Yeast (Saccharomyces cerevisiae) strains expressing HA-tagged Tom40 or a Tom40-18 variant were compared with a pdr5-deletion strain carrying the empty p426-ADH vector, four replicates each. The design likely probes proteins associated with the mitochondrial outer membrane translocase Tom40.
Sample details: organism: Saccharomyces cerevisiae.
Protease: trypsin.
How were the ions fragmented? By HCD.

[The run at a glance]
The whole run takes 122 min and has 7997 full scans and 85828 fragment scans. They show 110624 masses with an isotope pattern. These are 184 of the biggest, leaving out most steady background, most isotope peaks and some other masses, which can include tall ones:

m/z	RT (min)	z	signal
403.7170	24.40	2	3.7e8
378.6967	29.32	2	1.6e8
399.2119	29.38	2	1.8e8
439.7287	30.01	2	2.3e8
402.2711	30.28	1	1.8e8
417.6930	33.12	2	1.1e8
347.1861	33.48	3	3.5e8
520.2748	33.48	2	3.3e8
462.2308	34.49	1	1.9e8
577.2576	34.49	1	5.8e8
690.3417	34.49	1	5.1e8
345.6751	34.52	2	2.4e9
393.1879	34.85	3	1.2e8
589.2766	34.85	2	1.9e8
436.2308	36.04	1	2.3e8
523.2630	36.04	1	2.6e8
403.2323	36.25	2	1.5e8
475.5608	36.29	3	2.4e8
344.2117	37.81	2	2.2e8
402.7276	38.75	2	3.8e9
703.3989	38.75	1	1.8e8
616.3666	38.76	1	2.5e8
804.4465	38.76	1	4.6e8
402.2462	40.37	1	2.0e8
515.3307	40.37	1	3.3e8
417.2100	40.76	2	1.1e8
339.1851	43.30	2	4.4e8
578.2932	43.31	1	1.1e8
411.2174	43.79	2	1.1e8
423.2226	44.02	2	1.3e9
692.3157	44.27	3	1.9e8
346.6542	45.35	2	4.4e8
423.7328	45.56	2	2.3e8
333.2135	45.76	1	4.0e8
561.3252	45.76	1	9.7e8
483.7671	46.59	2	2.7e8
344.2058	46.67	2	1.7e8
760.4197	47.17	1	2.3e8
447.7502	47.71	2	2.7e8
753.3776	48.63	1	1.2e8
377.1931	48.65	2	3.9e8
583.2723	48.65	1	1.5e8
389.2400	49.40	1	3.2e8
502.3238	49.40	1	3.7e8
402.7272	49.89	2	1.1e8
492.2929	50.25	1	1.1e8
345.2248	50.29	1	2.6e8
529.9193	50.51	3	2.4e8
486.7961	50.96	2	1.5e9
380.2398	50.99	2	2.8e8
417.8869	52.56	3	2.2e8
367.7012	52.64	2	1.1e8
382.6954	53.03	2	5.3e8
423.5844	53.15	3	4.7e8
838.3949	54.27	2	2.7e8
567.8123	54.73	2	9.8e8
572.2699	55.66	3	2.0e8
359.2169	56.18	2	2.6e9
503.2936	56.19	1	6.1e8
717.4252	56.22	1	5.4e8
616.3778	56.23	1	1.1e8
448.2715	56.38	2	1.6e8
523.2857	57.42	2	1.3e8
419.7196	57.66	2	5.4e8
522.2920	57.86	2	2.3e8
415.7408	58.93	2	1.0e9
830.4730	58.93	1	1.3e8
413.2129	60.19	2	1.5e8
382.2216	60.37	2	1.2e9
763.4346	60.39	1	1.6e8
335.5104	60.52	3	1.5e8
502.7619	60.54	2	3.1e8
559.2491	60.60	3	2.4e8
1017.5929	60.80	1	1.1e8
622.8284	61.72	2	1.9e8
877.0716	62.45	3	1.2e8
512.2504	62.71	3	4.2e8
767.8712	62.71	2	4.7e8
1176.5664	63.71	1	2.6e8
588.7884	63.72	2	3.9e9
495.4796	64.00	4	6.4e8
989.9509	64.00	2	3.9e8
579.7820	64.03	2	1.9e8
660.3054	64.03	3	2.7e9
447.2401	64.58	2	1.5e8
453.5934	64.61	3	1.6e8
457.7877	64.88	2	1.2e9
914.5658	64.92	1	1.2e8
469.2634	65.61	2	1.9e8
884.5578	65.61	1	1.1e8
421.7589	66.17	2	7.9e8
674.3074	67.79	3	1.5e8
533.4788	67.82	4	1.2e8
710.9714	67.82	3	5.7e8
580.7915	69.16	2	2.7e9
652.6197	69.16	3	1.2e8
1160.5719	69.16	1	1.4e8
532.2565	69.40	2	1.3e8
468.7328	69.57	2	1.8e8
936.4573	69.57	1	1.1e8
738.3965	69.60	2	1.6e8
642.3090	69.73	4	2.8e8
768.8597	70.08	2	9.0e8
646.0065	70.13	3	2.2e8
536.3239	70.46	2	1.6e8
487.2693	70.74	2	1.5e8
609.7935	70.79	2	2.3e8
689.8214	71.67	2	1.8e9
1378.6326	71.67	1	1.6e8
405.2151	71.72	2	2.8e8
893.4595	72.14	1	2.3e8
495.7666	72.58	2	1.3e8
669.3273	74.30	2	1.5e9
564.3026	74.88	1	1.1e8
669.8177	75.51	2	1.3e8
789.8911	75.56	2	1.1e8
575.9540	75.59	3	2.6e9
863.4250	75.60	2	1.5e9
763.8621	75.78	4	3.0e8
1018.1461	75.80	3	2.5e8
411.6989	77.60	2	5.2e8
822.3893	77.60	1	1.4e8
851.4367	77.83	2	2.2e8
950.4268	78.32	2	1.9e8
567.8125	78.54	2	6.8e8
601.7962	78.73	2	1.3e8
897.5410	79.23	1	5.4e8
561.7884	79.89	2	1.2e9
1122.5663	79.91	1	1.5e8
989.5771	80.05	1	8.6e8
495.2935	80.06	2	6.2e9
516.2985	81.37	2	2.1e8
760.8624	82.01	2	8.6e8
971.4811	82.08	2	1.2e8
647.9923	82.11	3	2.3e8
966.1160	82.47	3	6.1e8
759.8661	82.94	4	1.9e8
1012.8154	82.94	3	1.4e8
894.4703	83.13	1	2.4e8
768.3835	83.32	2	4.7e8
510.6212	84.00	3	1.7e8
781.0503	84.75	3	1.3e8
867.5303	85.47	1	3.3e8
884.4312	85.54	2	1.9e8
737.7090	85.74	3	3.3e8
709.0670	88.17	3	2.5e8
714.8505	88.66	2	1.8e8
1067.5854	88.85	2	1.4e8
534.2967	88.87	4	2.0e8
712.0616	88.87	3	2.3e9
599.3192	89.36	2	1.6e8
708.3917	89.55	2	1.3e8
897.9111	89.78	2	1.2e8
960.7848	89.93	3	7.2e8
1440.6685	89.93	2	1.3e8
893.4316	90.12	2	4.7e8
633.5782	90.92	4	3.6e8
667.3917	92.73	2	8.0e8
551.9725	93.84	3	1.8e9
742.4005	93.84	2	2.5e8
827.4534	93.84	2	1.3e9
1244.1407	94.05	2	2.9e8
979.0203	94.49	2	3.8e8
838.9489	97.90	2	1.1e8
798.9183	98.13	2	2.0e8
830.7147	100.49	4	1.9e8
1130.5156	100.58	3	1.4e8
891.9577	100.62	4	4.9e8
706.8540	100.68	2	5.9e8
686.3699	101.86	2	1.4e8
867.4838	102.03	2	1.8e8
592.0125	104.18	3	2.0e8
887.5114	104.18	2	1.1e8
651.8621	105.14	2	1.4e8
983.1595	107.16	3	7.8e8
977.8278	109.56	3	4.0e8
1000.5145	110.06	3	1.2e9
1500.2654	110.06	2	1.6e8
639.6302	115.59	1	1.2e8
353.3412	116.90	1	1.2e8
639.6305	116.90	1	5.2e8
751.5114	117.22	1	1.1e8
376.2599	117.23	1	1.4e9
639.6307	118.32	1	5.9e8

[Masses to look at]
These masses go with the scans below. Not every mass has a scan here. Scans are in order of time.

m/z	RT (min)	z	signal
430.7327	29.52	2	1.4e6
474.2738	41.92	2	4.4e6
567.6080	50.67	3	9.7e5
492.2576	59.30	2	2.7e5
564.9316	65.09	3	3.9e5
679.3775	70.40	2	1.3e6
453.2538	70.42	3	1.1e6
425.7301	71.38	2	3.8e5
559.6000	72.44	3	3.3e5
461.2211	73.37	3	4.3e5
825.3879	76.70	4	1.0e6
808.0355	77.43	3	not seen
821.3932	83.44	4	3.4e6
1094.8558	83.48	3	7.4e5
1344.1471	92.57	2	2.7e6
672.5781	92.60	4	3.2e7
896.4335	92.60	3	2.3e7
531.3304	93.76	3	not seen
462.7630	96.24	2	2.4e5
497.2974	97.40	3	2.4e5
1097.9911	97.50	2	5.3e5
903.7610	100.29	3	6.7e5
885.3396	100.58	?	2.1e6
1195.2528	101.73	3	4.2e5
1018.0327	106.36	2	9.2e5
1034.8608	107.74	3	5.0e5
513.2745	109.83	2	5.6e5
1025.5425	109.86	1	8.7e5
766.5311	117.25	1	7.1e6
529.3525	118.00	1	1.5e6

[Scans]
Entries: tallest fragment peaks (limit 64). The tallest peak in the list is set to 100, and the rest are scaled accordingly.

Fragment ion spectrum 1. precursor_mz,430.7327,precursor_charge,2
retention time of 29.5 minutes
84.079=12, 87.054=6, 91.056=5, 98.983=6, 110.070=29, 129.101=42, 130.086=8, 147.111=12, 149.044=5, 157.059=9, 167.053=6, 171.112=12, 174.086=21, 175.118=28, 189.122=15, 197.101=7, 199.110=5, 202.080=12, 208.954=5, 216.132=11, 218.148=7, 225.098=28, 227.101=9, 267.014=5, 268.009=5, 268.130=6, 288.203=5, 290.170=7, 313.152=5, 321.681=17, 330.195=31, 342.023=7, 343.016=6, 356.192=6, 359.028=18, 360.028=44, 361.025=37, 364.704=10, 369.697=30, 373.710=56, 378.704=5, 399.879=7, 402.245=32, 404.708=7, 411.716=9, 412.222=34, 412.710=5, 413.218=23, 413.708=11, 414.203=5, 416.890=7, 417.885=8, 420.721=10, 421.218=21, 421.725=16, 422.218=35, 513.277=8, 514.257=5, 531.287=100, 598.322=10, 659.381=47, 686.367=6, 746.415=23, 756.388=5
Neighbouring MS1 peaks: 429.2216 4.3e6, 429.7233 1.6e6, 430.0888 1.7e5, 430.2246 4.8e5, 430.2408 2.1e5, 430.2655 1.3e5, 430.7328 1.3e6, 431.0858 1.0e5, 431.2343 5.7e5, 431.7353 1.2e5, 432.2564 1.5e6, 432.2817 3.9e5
Peptide matches: {"NSKENLR": "99%"}
Fragment ions:
531.287 y4
373.710 y6(2+)
659.381 y5
422.218 prec-17(2+)
402.245 y3
330.195 y5(2+)
175.118 y1
746.415 y6
174.086 a2
321.681 y5-17(2+)
421.725 prec-18(2+)
202.080 b2
84.079 Imm-K-17
216.132 int. SK
364.704 y6-18(2+)
513.277 y4-18
87.054 a1
288.203 y2
514.257 y4-17
313.152 b3-17

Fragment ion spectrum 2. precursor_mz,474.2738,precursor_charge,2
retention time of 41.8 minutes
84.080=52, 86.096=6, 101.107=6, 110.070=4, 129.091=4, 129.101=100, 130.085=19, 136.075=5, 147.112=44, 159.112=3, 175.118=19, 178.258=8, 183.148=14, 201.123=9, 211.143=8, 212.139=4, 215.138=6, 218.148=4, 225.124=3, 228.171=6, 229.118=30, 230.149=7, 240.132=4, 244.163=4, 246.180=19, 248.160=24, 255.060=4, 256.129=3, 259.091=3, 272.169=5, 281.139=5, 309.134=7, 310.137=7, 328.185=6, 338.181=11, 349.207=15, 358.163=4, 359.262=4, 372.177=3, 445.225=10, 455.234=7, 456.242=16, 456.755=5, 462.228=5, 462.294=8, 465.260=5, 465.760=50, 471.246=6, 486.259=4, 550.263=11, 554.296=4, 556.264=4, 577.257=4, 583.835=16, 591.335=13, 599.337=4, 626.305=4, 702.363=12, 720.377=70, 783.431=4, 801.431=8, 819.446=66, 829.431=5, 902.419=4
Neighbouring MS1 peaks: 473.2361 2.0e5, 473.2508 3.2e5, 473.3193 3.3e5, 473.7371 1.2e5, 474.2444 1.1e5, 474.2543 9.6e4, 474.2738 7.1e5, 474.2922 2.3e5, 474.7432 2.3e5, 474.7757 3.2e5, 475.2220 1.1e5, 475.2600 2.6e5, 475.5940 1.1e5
Peptide matches: {"KVEELTTK": "99%"}
Fragment ions:
129.101 y1-18
720.377 y6
819.446 y7
84.080 Imm-K-17
465.760 prec-17(2+)
147.112 y1
229.118 int. VE
248.160 y2
130.085 y1-17
349.207 y3
591.335 y5
702.363 y6-18
201.123 int. VE-28
462.294 y4
801.431 b7
211.143 b2-17
230.149 y2-18
228.171 b2
215.138 int. LT
101.107 a1
86.096 Imm-L/I
471.246 int. VEEL
486.259 b4
599.337 b5
783.431 b7-18
358.163 int. VEE
259.091 int. EE
372.177 int. EEL

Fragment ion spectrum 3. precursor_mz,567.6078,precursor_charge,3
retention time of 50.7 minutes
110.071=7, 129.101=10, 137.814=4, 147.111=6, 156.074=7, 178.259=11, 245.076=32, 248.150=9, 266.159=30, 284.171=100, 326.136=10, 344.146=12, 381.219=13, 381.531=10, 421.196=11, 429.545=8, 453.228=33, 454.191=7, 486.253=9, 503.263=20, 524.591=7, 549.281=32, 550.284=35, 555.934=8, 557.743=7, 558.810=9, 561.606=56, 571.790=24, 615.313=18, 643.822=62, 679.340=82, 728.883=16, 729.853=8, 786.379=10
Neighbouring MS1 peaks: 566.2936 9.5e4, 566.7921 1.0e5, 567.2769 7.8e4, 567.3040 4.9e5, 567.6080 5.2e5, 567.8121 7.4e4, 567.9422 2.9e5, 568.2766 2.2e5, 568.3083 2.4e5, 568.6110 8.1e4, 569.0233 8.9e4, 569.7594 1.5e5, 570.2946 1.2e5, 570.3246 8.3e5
Peptide matches: {"EDVAGSHGSFTNARPR": "90%"}
Fragment ions:
679.340 y13(2+)
643.822 y12(2+)
561.606 prec-18(3+)
453.228 y13(3+)
245.076 b2
571.790 y10(2+)
503.263 y9(2+)
615.313 y11(2+)
728.883 y14(2+)
344.146 b3
786.379 y15(2+)
326.136 b3-18
486.253 y14(3+)
524.591 y15(3+)
110.071 Imm-H
454.191 b5-18

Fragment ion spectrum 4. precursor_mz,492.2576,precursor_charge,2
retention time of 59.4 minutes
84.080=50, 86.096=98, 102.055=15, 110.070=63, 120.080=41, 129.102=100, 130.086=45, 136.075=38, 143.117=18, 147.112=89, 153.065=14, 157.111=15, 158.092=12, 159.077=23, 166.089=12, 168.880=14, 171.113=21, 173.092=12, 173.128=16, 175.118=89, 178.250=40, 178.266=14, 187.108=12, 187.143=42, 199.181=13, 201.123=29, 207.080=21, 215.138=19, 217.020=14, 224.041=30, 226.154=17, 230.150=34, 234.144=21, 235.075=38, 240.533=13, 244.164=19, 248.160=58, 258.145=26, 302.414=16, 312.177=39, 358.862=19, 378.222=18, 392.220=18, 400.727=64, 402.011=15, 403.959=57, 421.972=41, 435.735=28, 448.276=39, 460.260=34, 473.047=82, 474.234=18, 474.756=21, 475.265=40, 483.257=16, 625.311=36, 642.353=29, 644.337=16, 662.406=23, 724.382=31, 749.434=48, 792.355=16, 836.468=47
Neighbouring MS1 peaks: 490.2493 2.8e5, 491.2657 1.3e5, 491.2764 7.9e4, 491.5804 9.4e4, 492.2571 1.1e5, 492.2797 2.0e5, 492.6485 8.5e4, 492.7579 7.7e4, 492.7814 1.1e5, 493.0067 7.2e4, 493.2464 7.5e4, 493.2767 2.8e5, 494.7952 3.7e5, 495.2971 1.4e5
Peptide matches: {"M[Oxidation]SSTLSLTK": "99%"}
Fragment ions:
129.102 y1-18
86.096 Imm-L/I
147.112 y1
248.160 y2
84.080 Imm-K-17
749.434 y7
836.468 y8
130.086 y1-17
448.276 y4
235.075 b2
460.260 prec-64(2+)
230.150 y2-18
662.406 y6
207.080 a2
483.257 prec-18(2+)

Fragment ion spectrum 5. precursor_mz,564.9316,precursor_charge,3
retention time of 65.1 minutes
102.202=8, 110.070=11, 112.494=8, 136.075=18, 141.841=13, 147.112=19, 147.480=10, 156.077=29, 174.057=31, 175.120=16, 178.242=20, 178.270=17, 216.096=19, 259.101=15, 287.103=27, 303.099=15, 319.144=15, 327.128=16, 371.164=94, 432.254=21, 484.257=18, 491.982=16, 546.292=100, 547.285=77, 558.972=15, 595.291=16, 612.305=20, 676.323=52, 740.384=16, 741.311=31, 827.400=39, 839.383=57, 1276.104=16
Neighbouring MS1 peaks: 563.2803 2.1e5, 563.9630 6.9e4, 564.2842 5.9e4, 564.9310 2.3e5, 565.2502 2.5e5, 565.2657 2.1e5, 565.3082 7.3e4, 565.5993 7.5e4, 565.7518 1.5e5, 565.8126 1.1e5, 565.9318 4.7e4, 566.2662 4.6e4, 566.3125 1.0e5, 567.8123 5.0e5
Peptide matches: {"HVHM[Oxidation]YGIYEDSIGR": "90%"}
Fragment ions:
371.164 b6(2+)
547.285 y5
839.383 y7
676.323 y6
741.311 b6
432.254 y4
136.075 Imm-Y
175.120 y1
110.070 Imm-H

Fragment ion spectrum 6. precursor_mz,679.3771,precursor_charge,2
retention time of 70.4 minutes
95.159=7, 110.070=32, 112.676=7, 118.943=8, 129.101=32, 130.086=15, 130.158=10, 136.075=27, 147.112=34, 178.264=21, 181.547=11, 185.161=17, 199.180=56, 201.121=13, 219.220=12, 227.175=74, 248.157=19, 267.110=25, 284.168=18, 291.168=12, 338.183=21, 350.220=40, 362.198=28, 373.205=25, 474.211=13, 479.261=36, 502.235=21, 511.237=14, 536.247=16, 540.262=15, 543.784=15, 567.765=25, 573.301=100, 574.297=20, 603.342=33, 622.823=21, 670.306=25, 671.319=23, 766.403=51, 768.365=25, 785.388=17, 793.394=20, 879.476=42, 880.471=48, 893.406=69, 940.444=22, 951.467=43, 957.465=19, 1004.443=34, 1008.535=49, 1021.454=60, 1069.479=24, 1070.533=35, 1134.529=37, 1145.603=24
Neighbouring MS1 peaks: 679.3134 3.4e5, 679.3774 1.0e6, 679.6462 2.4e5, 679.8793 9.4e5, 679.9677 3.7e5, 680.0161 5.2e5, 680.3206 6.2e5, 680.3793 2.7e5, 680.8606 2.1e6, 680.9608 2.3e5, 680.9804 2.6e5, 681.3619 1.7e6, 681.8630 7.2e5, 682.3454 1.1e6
Peptide matches: {"IVHELYGALNTK": "99%"}
Fragment ions:
573.301 y10(2+)
766.403 y7
1008.535 y9
879.476 y8
350.220 b3
479.261 b4
147.112 y1
603.342 y6
129.101 y1-18
110.070 Imm-H
362.198 y3
136.075 Imm-Y
1145.603 y10
622.823 y11(2+)
248.157 y2
185.161 a2
130.086 y1-17

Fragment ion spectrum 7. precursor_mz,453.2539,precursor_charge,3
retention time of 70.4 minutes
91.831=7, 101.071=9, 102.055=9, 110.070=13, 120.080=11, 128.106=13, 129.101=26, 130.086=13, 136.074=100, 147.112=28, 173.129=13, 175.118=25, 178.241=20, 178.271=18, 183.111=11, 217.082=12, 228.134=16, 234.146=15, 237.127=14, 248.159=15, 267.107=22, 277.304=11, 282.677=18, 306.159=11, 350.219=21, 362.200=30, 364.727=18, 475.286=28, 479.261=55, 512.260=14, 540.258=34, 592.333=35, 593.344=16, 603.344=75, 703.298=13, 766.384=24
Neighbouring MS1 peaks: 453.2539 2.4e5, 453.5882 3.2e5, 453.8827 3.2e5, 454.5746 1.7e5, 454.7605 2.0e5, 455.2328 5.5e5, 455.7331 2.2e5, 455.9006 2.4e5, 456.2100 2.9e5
The same neutral mass as scan 6, at another charge and at about the same time. Shared peaks include that scan's b3, b4, y1, y2, y3 and y6.
Peptide matches: {"IVHELYGALNTK": "99%"}
Fragment ions:
136.074 Imm-Y
603.344 y6
479.261 b4
362.200 y3
147.112 y1
475.286 y4
129.101 y1-18
267.107 int. HE
350.219 b3
228.134 int. LN
248.159 y2
110.070 Imm-H
130.086 y1-17
102.055 Imm-E

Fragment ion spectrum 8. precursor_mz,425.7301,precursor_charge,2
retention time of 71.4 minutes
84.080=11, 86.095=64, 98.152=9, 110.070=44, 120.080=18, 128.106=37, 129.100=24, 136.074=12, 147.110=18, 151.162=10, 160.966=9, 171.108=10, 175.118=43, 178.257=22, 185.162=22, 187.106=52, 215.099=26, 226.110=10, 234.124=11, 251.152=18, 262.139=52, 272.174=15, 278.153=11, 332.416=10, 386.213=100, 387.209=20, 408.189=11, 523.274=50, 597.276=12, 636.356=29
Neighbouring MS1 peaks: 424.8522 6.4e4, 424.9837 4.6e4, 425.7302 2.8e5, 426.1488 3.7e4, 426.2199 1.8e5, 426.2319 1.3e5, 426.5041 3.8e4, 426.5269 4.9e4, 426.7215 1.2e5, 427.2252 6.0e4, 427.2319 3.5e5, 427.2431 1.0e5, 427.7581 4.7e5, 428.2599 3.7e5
Peptide matches: {"VDLHNPR": "98%"}
Fragment ions:
386.213 y3
86.095 Imm-L/I
187.106 a2
262.139 y4(2+)
523.274 y4
110.070 Imm-H
175.118 y1
636.356 y5
215.099 b2
272.174 y2

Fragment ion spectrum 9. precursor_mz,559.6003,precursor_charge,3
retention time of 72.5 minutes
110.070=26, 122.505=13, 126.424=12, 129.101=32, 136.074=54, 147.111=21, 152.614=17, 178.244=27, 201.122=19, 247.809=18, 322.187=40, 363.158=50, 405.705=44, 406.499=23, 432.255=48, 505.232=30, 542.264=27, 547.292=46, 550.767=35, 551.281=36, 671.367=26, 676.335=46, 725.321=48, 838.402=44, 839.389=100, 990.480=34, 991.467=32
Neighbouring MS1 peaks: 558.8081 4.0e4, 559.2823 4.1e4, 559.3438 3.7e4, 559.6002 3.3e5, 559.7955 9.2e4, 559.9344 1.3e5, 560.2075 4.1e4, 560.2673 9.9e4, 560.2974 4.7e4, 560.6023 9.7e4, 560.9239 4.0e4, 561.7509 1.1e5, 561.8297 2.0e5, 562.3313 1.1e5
Relative to scan 5, this peptide measures about 15.99 Da lighter. Recurring here: that scan's y4, y5, y6 and y7. Shifted by that mass, divided by the ion's charge: scan 5's b6 to 725.321, b6(2+) to 363.158.
Peptide matches: {"HVHMYGIYEDSIGR": "90%"}
Fragment ions:
839.389 y7
136.074 Imm-Y
363.158 b6(2+)
725.321 b6
432.255 y4
676.335 y6
547.292 y5
838.402 b7
991.467 y9-18
505.232 b4
110.070 Imm-H
201.122 int. SI

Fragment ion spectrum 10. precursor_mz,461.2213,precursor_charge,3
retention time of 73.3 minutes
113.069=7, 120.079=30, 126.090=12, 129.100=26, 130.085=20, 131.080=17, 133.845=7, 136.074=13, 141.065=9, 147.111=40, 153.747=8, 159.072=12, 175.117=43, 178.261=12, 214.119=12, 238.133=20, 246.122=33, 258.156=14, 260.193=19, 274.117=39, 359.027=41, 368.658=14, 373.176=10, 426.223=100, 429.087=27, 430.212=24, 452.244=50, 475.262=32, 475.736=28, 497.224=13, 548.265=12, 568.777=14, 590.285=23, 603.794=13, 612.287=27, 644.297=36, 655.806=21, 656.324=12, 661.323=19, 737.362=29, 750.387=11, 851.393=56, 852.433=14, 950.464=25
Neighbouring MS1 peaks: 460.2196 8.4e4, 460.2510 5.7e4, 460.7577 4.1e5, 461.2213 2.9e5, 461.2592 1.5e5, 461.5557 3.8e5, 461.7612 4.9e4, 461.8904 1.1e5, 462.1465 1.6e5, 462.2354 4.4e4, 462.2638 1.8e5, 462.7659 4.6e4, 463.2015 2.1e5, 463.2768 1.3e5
Peptide matches: {"GTSWVNFDGKDR": "99%"}
Fragment ions:
851.393 y7
175.117 y1
475.262 y4
120.079 Imm-F
737.362 y6
475.736 y8(2+)
612.287 y10(2+)
950.464 y8
590.285 y5
238.133 y4(2+)
131.080 a2
568.777 y9(2+)
141.065 b2-18

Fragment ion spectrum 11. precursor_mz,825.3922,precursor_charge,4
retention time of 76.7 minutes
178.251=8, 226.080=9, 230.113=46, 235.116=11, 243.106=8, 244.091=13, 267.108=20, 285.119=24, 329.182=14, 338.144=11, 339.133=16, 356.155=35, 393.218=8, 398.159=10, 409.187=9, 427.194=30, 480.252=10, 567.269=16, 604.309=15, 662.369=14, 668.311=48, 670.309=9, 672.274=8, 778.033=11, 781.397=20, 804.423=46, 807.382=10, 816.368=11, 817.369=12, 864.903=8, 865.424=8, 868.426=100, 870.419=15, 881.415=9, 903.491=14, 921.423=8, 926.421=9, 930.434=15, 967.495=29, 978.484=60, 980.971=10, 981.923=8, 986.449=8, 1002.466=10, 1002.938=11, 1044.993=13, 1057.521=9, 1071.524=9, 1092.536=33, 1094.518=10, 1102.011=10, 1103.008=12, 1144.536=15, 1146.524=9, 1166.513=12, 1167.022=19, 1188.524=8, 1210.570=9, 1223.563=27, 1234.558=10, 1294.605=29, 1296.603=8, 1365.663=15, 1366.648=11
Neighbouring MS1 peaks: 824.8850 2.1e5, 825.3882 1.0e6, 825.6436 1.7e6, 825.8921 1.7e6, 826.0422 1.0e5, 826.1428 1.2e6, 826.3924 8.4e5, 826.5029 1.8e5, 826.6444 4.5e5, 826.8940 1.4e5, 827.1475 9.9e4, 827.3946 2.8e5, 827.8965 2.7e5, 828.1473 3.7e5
Peptide matches: {"TQVPHVYTMSPTKEEMTQNEVSITC[+71.0371]M[+15.9949]VK": "90%"}
Fragment ions:
868.426 y7
668.311 y5
230.113 b2
804.423 y7-64
967.495 y8
781.397 y6
1167.022 b20(2+) isotope
567.269 y4
604.309 y5-64
1144.536 b10
930.434 b16(2+)
903.491 y8-64
329.182 b3
662.369 b6
1044.993 b18(2+)
1166.513 b20(2+)
1366.648 b24(2+)
778.033 b20(3+)
980.971 b17(2+)
1102.011 b19(2+)
1057.521 b9
1210.570 y10
921.423 b16-18(2+)
864.903 b15(2+)
393.218 y3

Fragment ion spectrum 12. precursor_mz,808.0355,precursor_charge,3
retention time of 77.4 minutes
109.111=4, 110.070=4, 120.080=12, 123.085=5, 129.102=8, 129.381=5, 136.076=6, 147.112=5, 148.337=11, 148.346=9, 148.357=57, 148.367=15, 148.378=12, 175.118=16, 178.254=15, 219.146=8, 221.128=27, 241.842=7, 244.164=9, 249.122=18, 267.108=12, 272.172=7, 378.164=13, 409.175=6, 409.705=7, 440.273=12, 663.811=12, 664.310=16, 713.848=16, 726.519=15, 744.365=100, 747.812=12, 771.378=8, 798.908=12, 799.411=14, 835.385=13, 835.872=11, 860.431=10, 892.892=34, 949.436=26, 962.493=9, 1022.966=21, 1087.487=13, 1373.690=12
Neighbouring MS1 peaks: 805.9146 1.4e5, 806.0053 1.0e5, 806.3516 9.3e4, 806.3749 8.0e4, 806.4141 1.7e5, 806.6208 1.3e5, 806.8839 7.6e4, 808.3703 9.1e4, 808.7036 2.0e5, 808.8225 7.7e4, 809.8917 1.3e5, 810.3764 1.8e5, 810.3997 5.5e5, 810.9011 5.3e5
Peptide matches: {"TFEFLDEDVPDDSSNRDHKR": "90%"}
Fragment ions:
892.892 y15(2+)
221.128 a2
949.436 y16(2+)
1022.966 y17(2+)
249.122 b2
664.310 y11(2+) isotope
175.118 y1
835.385 y14(2+)
1087.487 y18(2+)
378.164 b3
120.080 Imm-F
440.273 y3
663.811 y11(2+)
110.070 Imm-H

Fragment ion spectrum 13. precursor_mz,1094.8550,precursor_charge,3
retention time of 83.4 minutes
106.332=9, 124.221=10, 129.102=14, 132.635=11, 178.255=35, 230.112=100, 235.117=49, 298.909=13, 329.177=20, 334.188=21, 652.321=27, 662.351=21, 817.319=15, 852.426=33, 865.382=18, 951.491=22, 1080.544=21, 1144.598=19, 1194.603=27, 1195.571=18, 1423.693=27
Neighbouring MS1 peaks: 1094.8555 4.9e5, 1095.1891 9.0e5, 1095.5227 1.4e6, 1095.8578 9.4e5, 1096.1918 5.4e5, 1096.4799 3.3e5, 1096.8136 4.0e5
Relative to scan 11, the neutral mass is about 16.00 Da lighter. The peaks in common include that scan's b2 and b3. Moved by the same mass: that scan's y5 to 652.321, y7 to 852.426, y8 to 951.491.
Peptide matches: {"TQVPHVYTMSPTKEEMTQNEVSITC[+71.0371]MVK": "90%"}
Fragment ions:
230.112 b2
235.117 int. PH
852.426 y7
1194.603 y10
1423.693 y12
652.321 y5
951.491 y8
1080.544 y9
662.351 b6
334.188 int. VPH
329.177 b3
129.102 y1-18

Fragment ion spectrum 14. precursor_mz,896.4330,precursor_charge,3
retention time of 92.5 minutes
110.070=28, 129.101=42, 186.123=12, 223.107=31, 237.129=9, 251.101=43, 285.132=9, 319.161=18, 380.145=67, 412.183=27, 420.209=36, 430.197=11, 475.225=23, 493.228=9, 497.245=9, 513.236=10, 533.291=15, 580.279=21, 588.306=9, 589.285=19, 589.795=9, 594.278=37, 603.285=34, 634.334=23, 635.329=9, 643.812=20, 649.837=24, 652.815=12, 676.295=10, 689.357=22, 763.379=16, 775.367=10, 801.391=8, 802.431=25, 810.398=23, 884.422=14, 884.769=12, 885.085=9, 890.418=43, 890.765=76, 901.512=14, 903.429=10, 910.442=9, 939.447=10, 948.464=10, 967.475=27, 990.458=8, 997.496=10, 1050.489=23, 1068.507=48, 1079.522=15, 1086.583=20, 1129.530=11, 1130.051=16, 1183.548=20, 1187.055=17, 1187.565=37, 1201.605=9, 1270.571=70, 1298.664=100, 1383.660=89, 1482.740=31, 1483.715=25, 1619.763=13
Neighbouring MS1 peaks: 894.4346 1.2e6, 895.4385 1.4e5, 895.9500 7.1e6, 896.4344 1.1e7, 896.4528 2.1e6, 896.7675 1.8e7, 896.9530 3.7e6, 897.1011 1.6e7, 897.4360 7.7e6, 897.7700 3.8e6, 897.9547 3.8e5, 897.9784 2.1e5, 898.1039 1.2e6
Peptide matches: {"EGKDTYVQFHVLSDTGFETLTGDK": "99%"}
Fragment ions:
1383.660 y13
890.765 prec-17(3+)
1270.571 y12
380.145 int. DTY
1068.507 b9
890.418 prec-18(3+)
129.101 y1-18
594.278 b10-18(2+)
1187.565 b10-18
420.209 y4
603.285 b10(2+)
1482.740 y14
110.070 Imm-H
412.183 b4-18
967.475 y9
1050.489 b9-18
634.334 y6
810.398 b14(2+)
643.812 b11-18(2+)
1183.548 y11
319.161 y3
1187.055 y21(2+)
763.379 y7
533.291 y5
1619.763 b14
186.123 int. GK
652.815 b11(2+)
430.197 b4
1129.530 y20(2+)
676.295 b6-18
939.447 y17-17(2+)
903.429 b8-18
513.236 b5-18
997.496 y18(2+)
775.367 b7-18
285.132 int. FH
910.442 y8
801.391 b14-18(2+)

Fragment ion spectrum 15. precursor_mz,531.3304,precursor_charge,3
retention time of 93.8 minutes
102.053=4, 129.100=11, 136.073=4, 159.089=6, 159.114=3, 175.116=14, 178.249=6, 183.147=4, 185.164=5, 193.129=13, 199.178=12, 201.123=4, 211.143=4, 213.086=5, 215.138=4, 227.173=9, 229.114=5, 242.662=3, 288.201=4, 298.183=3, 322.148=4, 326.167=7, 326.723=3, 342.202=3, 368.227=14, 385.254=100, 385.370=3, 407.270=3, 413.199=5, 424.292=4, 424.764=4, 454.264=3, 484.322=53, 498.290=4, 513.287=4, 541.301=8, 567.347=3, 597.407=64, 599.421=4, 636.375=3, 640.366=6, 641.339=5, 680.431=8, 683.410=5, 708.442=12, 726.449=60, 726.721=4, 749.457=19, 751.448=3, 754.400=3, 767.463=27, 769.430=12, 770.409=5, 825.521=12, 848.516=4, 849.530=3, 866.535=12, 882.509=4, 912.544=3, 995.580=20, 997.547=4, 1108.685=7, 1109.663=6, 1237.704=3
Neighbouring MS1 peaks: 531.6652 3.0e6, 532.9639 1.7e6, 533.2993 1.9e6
Peptide matches: {"LLKPDLSVELVPLR": "99%"}
Fragment ions:
385.254 y3
597.407 y5
726.449 y6
484.322 y4
767.463 b7
995.580 b9
749.457 b7-18
175.116 y1
368.227 y3-17
193.129 y3(2+)
708.442 y6-18
866.535 b8
825.521 y7
199.178 a2
227.173 b2
680.431 b6
326.167 int. PDL
683.410 y12(2+)
413.199 int. PDLS
213.086 int. PD
498.290 b9(2+)
201.123 int. LS
848.516 b8-18
102.053 Imm-E
288.201 y2
183.147 int. PL-28
424.764 b8-18(2+)
211.143 int. PL
567.347 b5
342.202 int. VEL
454.264 int. LKPD
242.662 y4(2+)
912.544 y8
1237.704 y11

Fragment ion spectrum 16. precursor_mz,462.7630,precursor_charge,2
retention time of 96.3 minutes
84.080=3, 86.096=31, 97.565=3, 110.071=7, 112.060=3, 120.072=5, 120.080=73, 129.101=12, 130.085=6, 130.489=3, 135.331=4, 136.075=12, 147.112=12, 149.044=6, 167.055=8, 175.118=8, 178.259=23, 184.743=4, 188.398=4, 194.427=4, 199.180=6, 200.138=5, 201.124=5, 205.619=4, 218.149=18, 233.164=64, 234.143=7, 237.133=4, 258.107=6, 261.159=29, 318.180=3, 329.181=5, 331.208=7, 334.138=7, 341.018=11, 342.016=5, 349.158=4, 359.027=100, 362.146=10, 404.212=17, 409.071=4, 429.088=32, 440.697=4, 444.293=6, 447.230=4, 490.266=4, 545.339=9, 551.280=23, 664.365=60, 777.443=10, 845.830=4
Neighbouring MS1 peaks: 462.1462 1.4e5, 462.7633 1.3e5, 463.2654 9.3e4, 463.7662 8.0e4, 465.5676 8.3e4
Peptide matches: {"FLLFGEAK": "99%"}
Fragment ions:
120.080 Imm-F
233.164 a2
664.365 y6
86.096 Imm-L/I
261.159 b2
551.280 y5
218.149 y2
404.212 y4
129.101 y1-18
147.112 y1
777.443 y7
334.138 int. FGE
258.107 int. GEA
130.085 y1-17
201.124 y2-17
329.181 y3-18
200.138 y2-18
318.180 int. LFG
84.080 Imm-K-17

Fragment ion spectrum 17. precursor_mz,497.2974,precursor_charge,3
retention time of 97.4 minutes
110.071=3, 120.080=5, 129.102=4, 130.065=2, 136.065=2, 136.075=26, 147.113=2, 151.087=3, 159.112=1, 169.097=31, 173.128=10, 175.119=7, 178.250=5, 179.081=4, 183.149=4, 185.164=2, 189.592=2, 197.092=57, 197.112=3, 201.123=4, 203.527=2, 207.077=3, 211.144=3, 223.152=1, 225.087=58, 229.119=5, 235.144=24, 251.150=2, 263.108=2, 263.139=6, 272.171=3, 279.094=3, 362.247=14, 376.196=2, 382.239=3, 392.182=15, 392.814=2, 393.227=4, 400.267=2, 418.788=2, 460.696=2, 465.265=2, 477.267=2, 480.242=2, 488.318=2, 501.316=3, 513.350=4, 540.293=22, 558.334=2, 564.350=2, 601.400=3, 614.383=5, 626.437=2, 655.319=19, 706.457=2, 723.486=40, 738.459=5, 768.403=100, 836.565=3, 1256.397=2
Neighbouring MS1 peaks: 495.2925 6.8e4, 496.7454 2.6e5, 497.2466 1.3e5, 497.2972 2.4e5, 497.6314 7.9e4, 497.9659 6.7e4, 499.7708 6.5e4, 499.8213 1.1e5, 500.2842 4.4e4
Peptide matches: {"YVLDYLPIIKPR": "99%"}
Fragment ions:
723.486 y6
136.075 Imm-Y
235.144 a2
392.182 int. LDY
362.247 y6(2+)
175.119 y1
263.139 b2
614.383 y10(2+)
513.350 y4
836.565 y7
272.171 y2
400.267 y3
626.437 y5
706.457 y6-17
418.788 y7(2+)

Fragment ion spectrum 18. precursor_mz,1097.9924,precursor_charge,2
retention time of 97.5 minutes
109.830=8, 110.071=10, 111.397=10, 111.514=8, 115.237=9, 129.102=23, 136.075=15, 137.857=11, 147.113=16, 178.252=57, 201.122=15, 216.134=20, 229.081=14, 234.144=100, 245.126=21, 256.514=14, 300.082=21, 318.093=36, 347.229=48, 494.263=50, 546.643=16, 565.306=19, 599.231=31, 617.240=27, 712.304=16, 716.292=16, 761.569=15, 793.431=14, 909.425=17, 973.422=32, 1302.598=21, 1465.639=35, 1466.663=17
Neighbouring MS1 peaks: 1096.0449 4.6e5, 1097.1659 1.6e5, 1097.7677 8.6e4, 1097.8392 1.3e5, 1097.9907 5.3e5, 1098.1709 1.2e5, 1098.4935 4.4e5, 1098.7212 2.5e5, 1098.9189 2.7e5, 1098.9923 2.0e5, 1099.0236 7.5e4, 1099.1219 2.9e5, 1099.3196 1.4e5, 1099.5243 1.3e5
Peptide matches: {"DDSIEGIYDTLKEC[+47.9847]AM[+15.9949]ISK": "40%"}
Fragment ions:
234.144 y2
494.263 y4
347.229 y3
318.093 b3
1465.639 y12
973.422 y8
599.231 b6-18
617.240 b6
129.102 y1-18
1302.598 y11
300.082 b3-18
216.134 y2-18
565.306 y5
716.292 y6
147.113 y1
712.304 b7-18
136.075 Imm-Y
201.122 int. SI

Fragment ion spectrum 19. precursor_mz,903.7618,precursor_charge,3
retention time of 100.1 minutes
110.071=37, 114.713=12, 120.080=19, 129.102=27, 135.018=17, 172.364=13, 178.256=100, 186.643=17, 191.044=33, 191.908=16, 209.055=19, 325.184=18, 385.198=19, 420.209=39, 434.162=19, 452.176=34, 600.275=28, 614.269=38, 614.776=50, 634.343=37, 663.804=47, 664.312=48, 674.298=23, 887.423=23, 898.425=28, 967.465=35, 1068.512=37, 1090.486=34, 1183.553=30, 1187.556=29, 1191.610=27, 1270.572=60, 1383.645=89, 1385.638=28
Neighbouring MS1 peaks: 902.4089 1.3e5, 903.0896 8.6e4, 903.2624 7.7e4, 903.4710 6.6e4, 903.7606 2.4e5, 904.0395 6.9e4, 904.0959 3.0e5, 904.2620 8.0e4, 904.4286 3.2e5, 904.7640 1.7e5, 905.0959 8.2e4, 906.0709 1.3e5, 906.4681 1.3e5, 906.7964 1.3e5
Peptide matches: {"EGKDTYVQFHVLSDTGFETLTGDK with a sodium ion in place of a proton (+21.982 Da); the site is not settled": "40%"}
Fragment ions:
1383.645 y13
1270.572 y12
614.776 b10(2+) isotope
663.804 b11(2+)
420.209 y4
614.269 b10(2+)
1068.512 y10
110.071 Imm-H
634.343 y6
967.465 y9
452.176 b4
1090.486 b9
191.044 b2-18
1183.553 y11
1187.556 b21-17(2+)
129.102 y1-18
209.055 b2
434.162 b4-18
120.080 Imm-F

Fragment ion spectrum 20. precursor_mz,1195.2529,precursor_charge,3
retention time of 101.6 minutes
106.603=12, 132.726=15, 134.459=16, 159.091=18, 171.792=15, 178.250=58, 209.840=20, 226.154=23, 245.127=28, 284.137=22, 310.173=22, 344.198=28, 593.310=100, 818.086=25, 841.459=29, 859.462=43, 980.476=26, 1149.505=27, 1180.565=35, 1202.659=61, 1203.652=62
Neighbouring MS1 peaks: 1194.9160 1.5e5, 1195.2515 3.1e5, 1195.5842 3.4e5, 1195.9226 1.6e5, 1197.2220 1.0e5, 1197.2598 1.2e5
Peptide matches: {"VGYNPKTVPFVPISGWNGDNM[Oxidation]IEATTNAPWYK as its M+1 isotope": "45%", "VGYNPKTVPFVPISGW[Oxidation]NGDNMIEATTNAPWYK as its M+1 isotope": "10%"}
Fragment ions, assuming the first:
593.310 y4
1203.652 b11 isotope
1202.659 b11
859.462 b8
1180.565 y10
841.459 b8-18
245.127 int. PF
344.198 int. VPF
980.476 y8
226.154 int. PK
310.173 y2
284.137 int. PW
159.091 Imm-W

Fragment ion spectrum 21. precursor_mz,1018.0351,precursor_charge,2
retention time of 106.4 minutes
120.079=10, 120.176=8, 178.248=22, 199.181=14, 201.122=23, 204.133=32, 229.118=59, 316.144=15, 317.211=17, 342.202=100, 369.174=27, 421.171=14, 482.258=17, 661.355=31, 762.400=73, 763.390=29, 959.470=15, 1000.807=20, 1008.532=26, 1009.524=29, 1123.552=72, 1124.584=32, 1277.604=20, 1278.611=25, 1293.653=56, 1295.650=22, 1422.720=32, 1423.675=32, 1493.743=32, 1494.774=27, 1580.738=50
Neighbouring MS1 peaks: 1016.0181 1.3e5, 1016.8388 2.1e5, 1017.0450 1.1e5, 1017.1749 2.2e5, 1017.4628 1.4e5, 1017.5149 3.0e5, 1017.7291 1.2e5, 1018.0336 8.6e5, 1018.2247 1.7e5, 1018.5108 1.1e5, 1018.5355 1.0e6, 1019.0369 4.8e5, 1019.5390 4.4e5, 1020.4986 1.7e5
Peptide matches: {"IDLLSAEGIDFVTNTEIGK": "99%"}
Fragment ions:
342.202 b3
762.400 y7
1123.552 y10
229.118 b2
1293.653 y12
1493.743 y14
1422.720 y13
204.133 y2
661.355 y6
1009.524 prec-17(2+)
1008.532 y9
201.122 a2
120.079 Imm-F

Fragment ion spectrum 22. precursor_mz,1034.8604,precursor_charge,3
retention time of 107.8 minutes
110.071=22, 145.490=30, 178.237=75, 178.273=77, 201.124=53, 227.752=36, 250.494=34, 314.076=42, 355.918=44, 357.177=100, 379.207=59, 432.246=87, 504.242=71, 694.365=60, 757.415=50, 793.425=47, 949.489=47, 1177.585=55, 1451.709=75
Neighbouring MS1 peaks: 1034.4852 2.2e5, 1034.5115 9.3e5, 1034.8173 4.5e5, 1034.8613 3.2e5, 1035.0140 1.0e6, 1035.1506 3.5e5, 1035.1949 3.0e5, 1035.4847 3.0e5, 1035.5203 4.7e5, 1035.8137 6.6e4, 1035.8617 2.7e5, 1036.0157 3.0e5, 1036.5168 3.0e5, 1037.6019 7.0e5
Peptide matches: unidentified

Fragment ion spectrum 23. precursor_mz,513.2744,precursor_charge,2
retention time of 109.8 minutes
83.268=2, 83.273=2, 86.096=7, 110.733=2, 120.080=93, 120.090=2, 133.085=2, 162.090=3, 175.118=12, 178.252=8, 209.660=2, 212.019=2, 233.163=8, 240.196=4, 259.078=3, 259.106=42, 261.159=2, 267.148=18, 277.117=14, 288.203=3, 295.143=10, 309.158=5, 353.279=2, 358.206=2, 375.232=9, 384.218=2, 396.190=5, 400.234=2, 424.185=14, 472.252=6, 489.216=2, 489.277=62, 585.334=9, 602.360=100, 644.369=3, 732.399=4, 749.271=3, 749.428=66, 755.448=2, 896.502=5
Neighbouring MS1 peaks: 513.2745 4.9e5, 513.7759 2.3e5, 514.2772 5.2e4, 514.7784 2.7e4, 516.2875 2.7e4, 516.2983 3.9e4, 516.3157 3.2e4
Peptide matches: {"[Acetyl]-SFFLNSLR": "99%"}
Fragment ions:
602.360 y5
120.080 Imm-F
749.428 y6
489.277 y4
259.106 b2-18
267.148 int. FF-28
277.117 b2
424.185 b3
175.118 y1
295.143 int. FF
375.232 y3
585.334 y5-17
233.163 int. FL-28
86.096 Imm-L/I
472.252 y4-17
896.502 y7
396.190 a3
732.399 y6-17
288.203 y2
261.159 int. FL
358.206 y3-17

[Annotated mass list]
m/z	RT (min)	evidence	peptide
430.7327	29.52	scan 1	NSKENLR
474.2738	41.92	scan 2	KVEELTTK
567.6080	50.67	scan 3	EDVAGSHGSFTNARPR
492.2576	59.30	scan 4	M[Oxidation]SSTLSLTK
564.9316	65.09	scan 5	HVHM[Oxidation]YGIYEDSIGR
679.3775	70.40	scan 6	IVHELYGALNTK
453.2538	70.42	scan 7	IVHELYGALNTK
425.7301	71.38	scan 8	VDLHNPR
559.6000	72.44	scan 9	HVHMYGIYEDSIGR
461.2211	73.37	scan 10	GTSWVNFDGKDR
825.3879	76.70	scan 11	TQVPHVYTMSPTKEEMTQNEVSITC[+71.0371]M[+15.9949]VK
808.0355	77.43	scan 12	TFEFLDEDVPDDSSNRDHKR
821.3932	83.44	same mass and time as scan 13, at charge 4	TQVPHVYTMSPTKEEMTQNEVSITC[+71.0371]MVK
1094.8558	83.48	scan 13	TQVPHVYTMSPTKEEMTQNEVSITC[+71.0371]MVK
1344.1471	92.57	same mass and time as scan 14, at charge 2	EGKDTYVQFHVLSDTGFETLTGDK
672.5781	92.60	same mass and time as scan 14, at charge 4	EGKDTYVQFHVLSDTGFETLTGDK
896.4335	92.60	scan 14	EGKDTYVQFHVLSDTGFETLTGDK
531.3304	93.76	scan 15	LLKPDLSVELVPLR
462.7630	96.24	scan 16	FLLFGEAK
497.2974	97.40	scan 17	YVLDYLPIIKPR
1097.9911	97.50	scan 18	DDSIEGIYDTLKEC[+47.9847]AM[+15.9949]ISK (only a guess)
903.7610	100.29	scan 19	EGKDTYVQFHVLSDTGFETLTGDK, carrying a sodium ion in place of a proton (+21.982 Da) at an undetermined site (only a guess)
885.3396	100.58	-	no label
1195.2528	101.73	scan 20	VGYNPKTVPFVPISGWNGDNM[Oxidation]IEATTNAPWYK as its M+1 isotope (only a guess)
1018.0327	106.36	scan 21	IDLLSAEGIDFVTNTEIGK
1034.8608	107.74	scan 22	no label
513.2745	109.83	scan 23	[Acetyl]-SFFLNSLR
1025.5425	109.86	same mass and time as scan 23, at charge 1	[Acetyl]-SFFLNSLR
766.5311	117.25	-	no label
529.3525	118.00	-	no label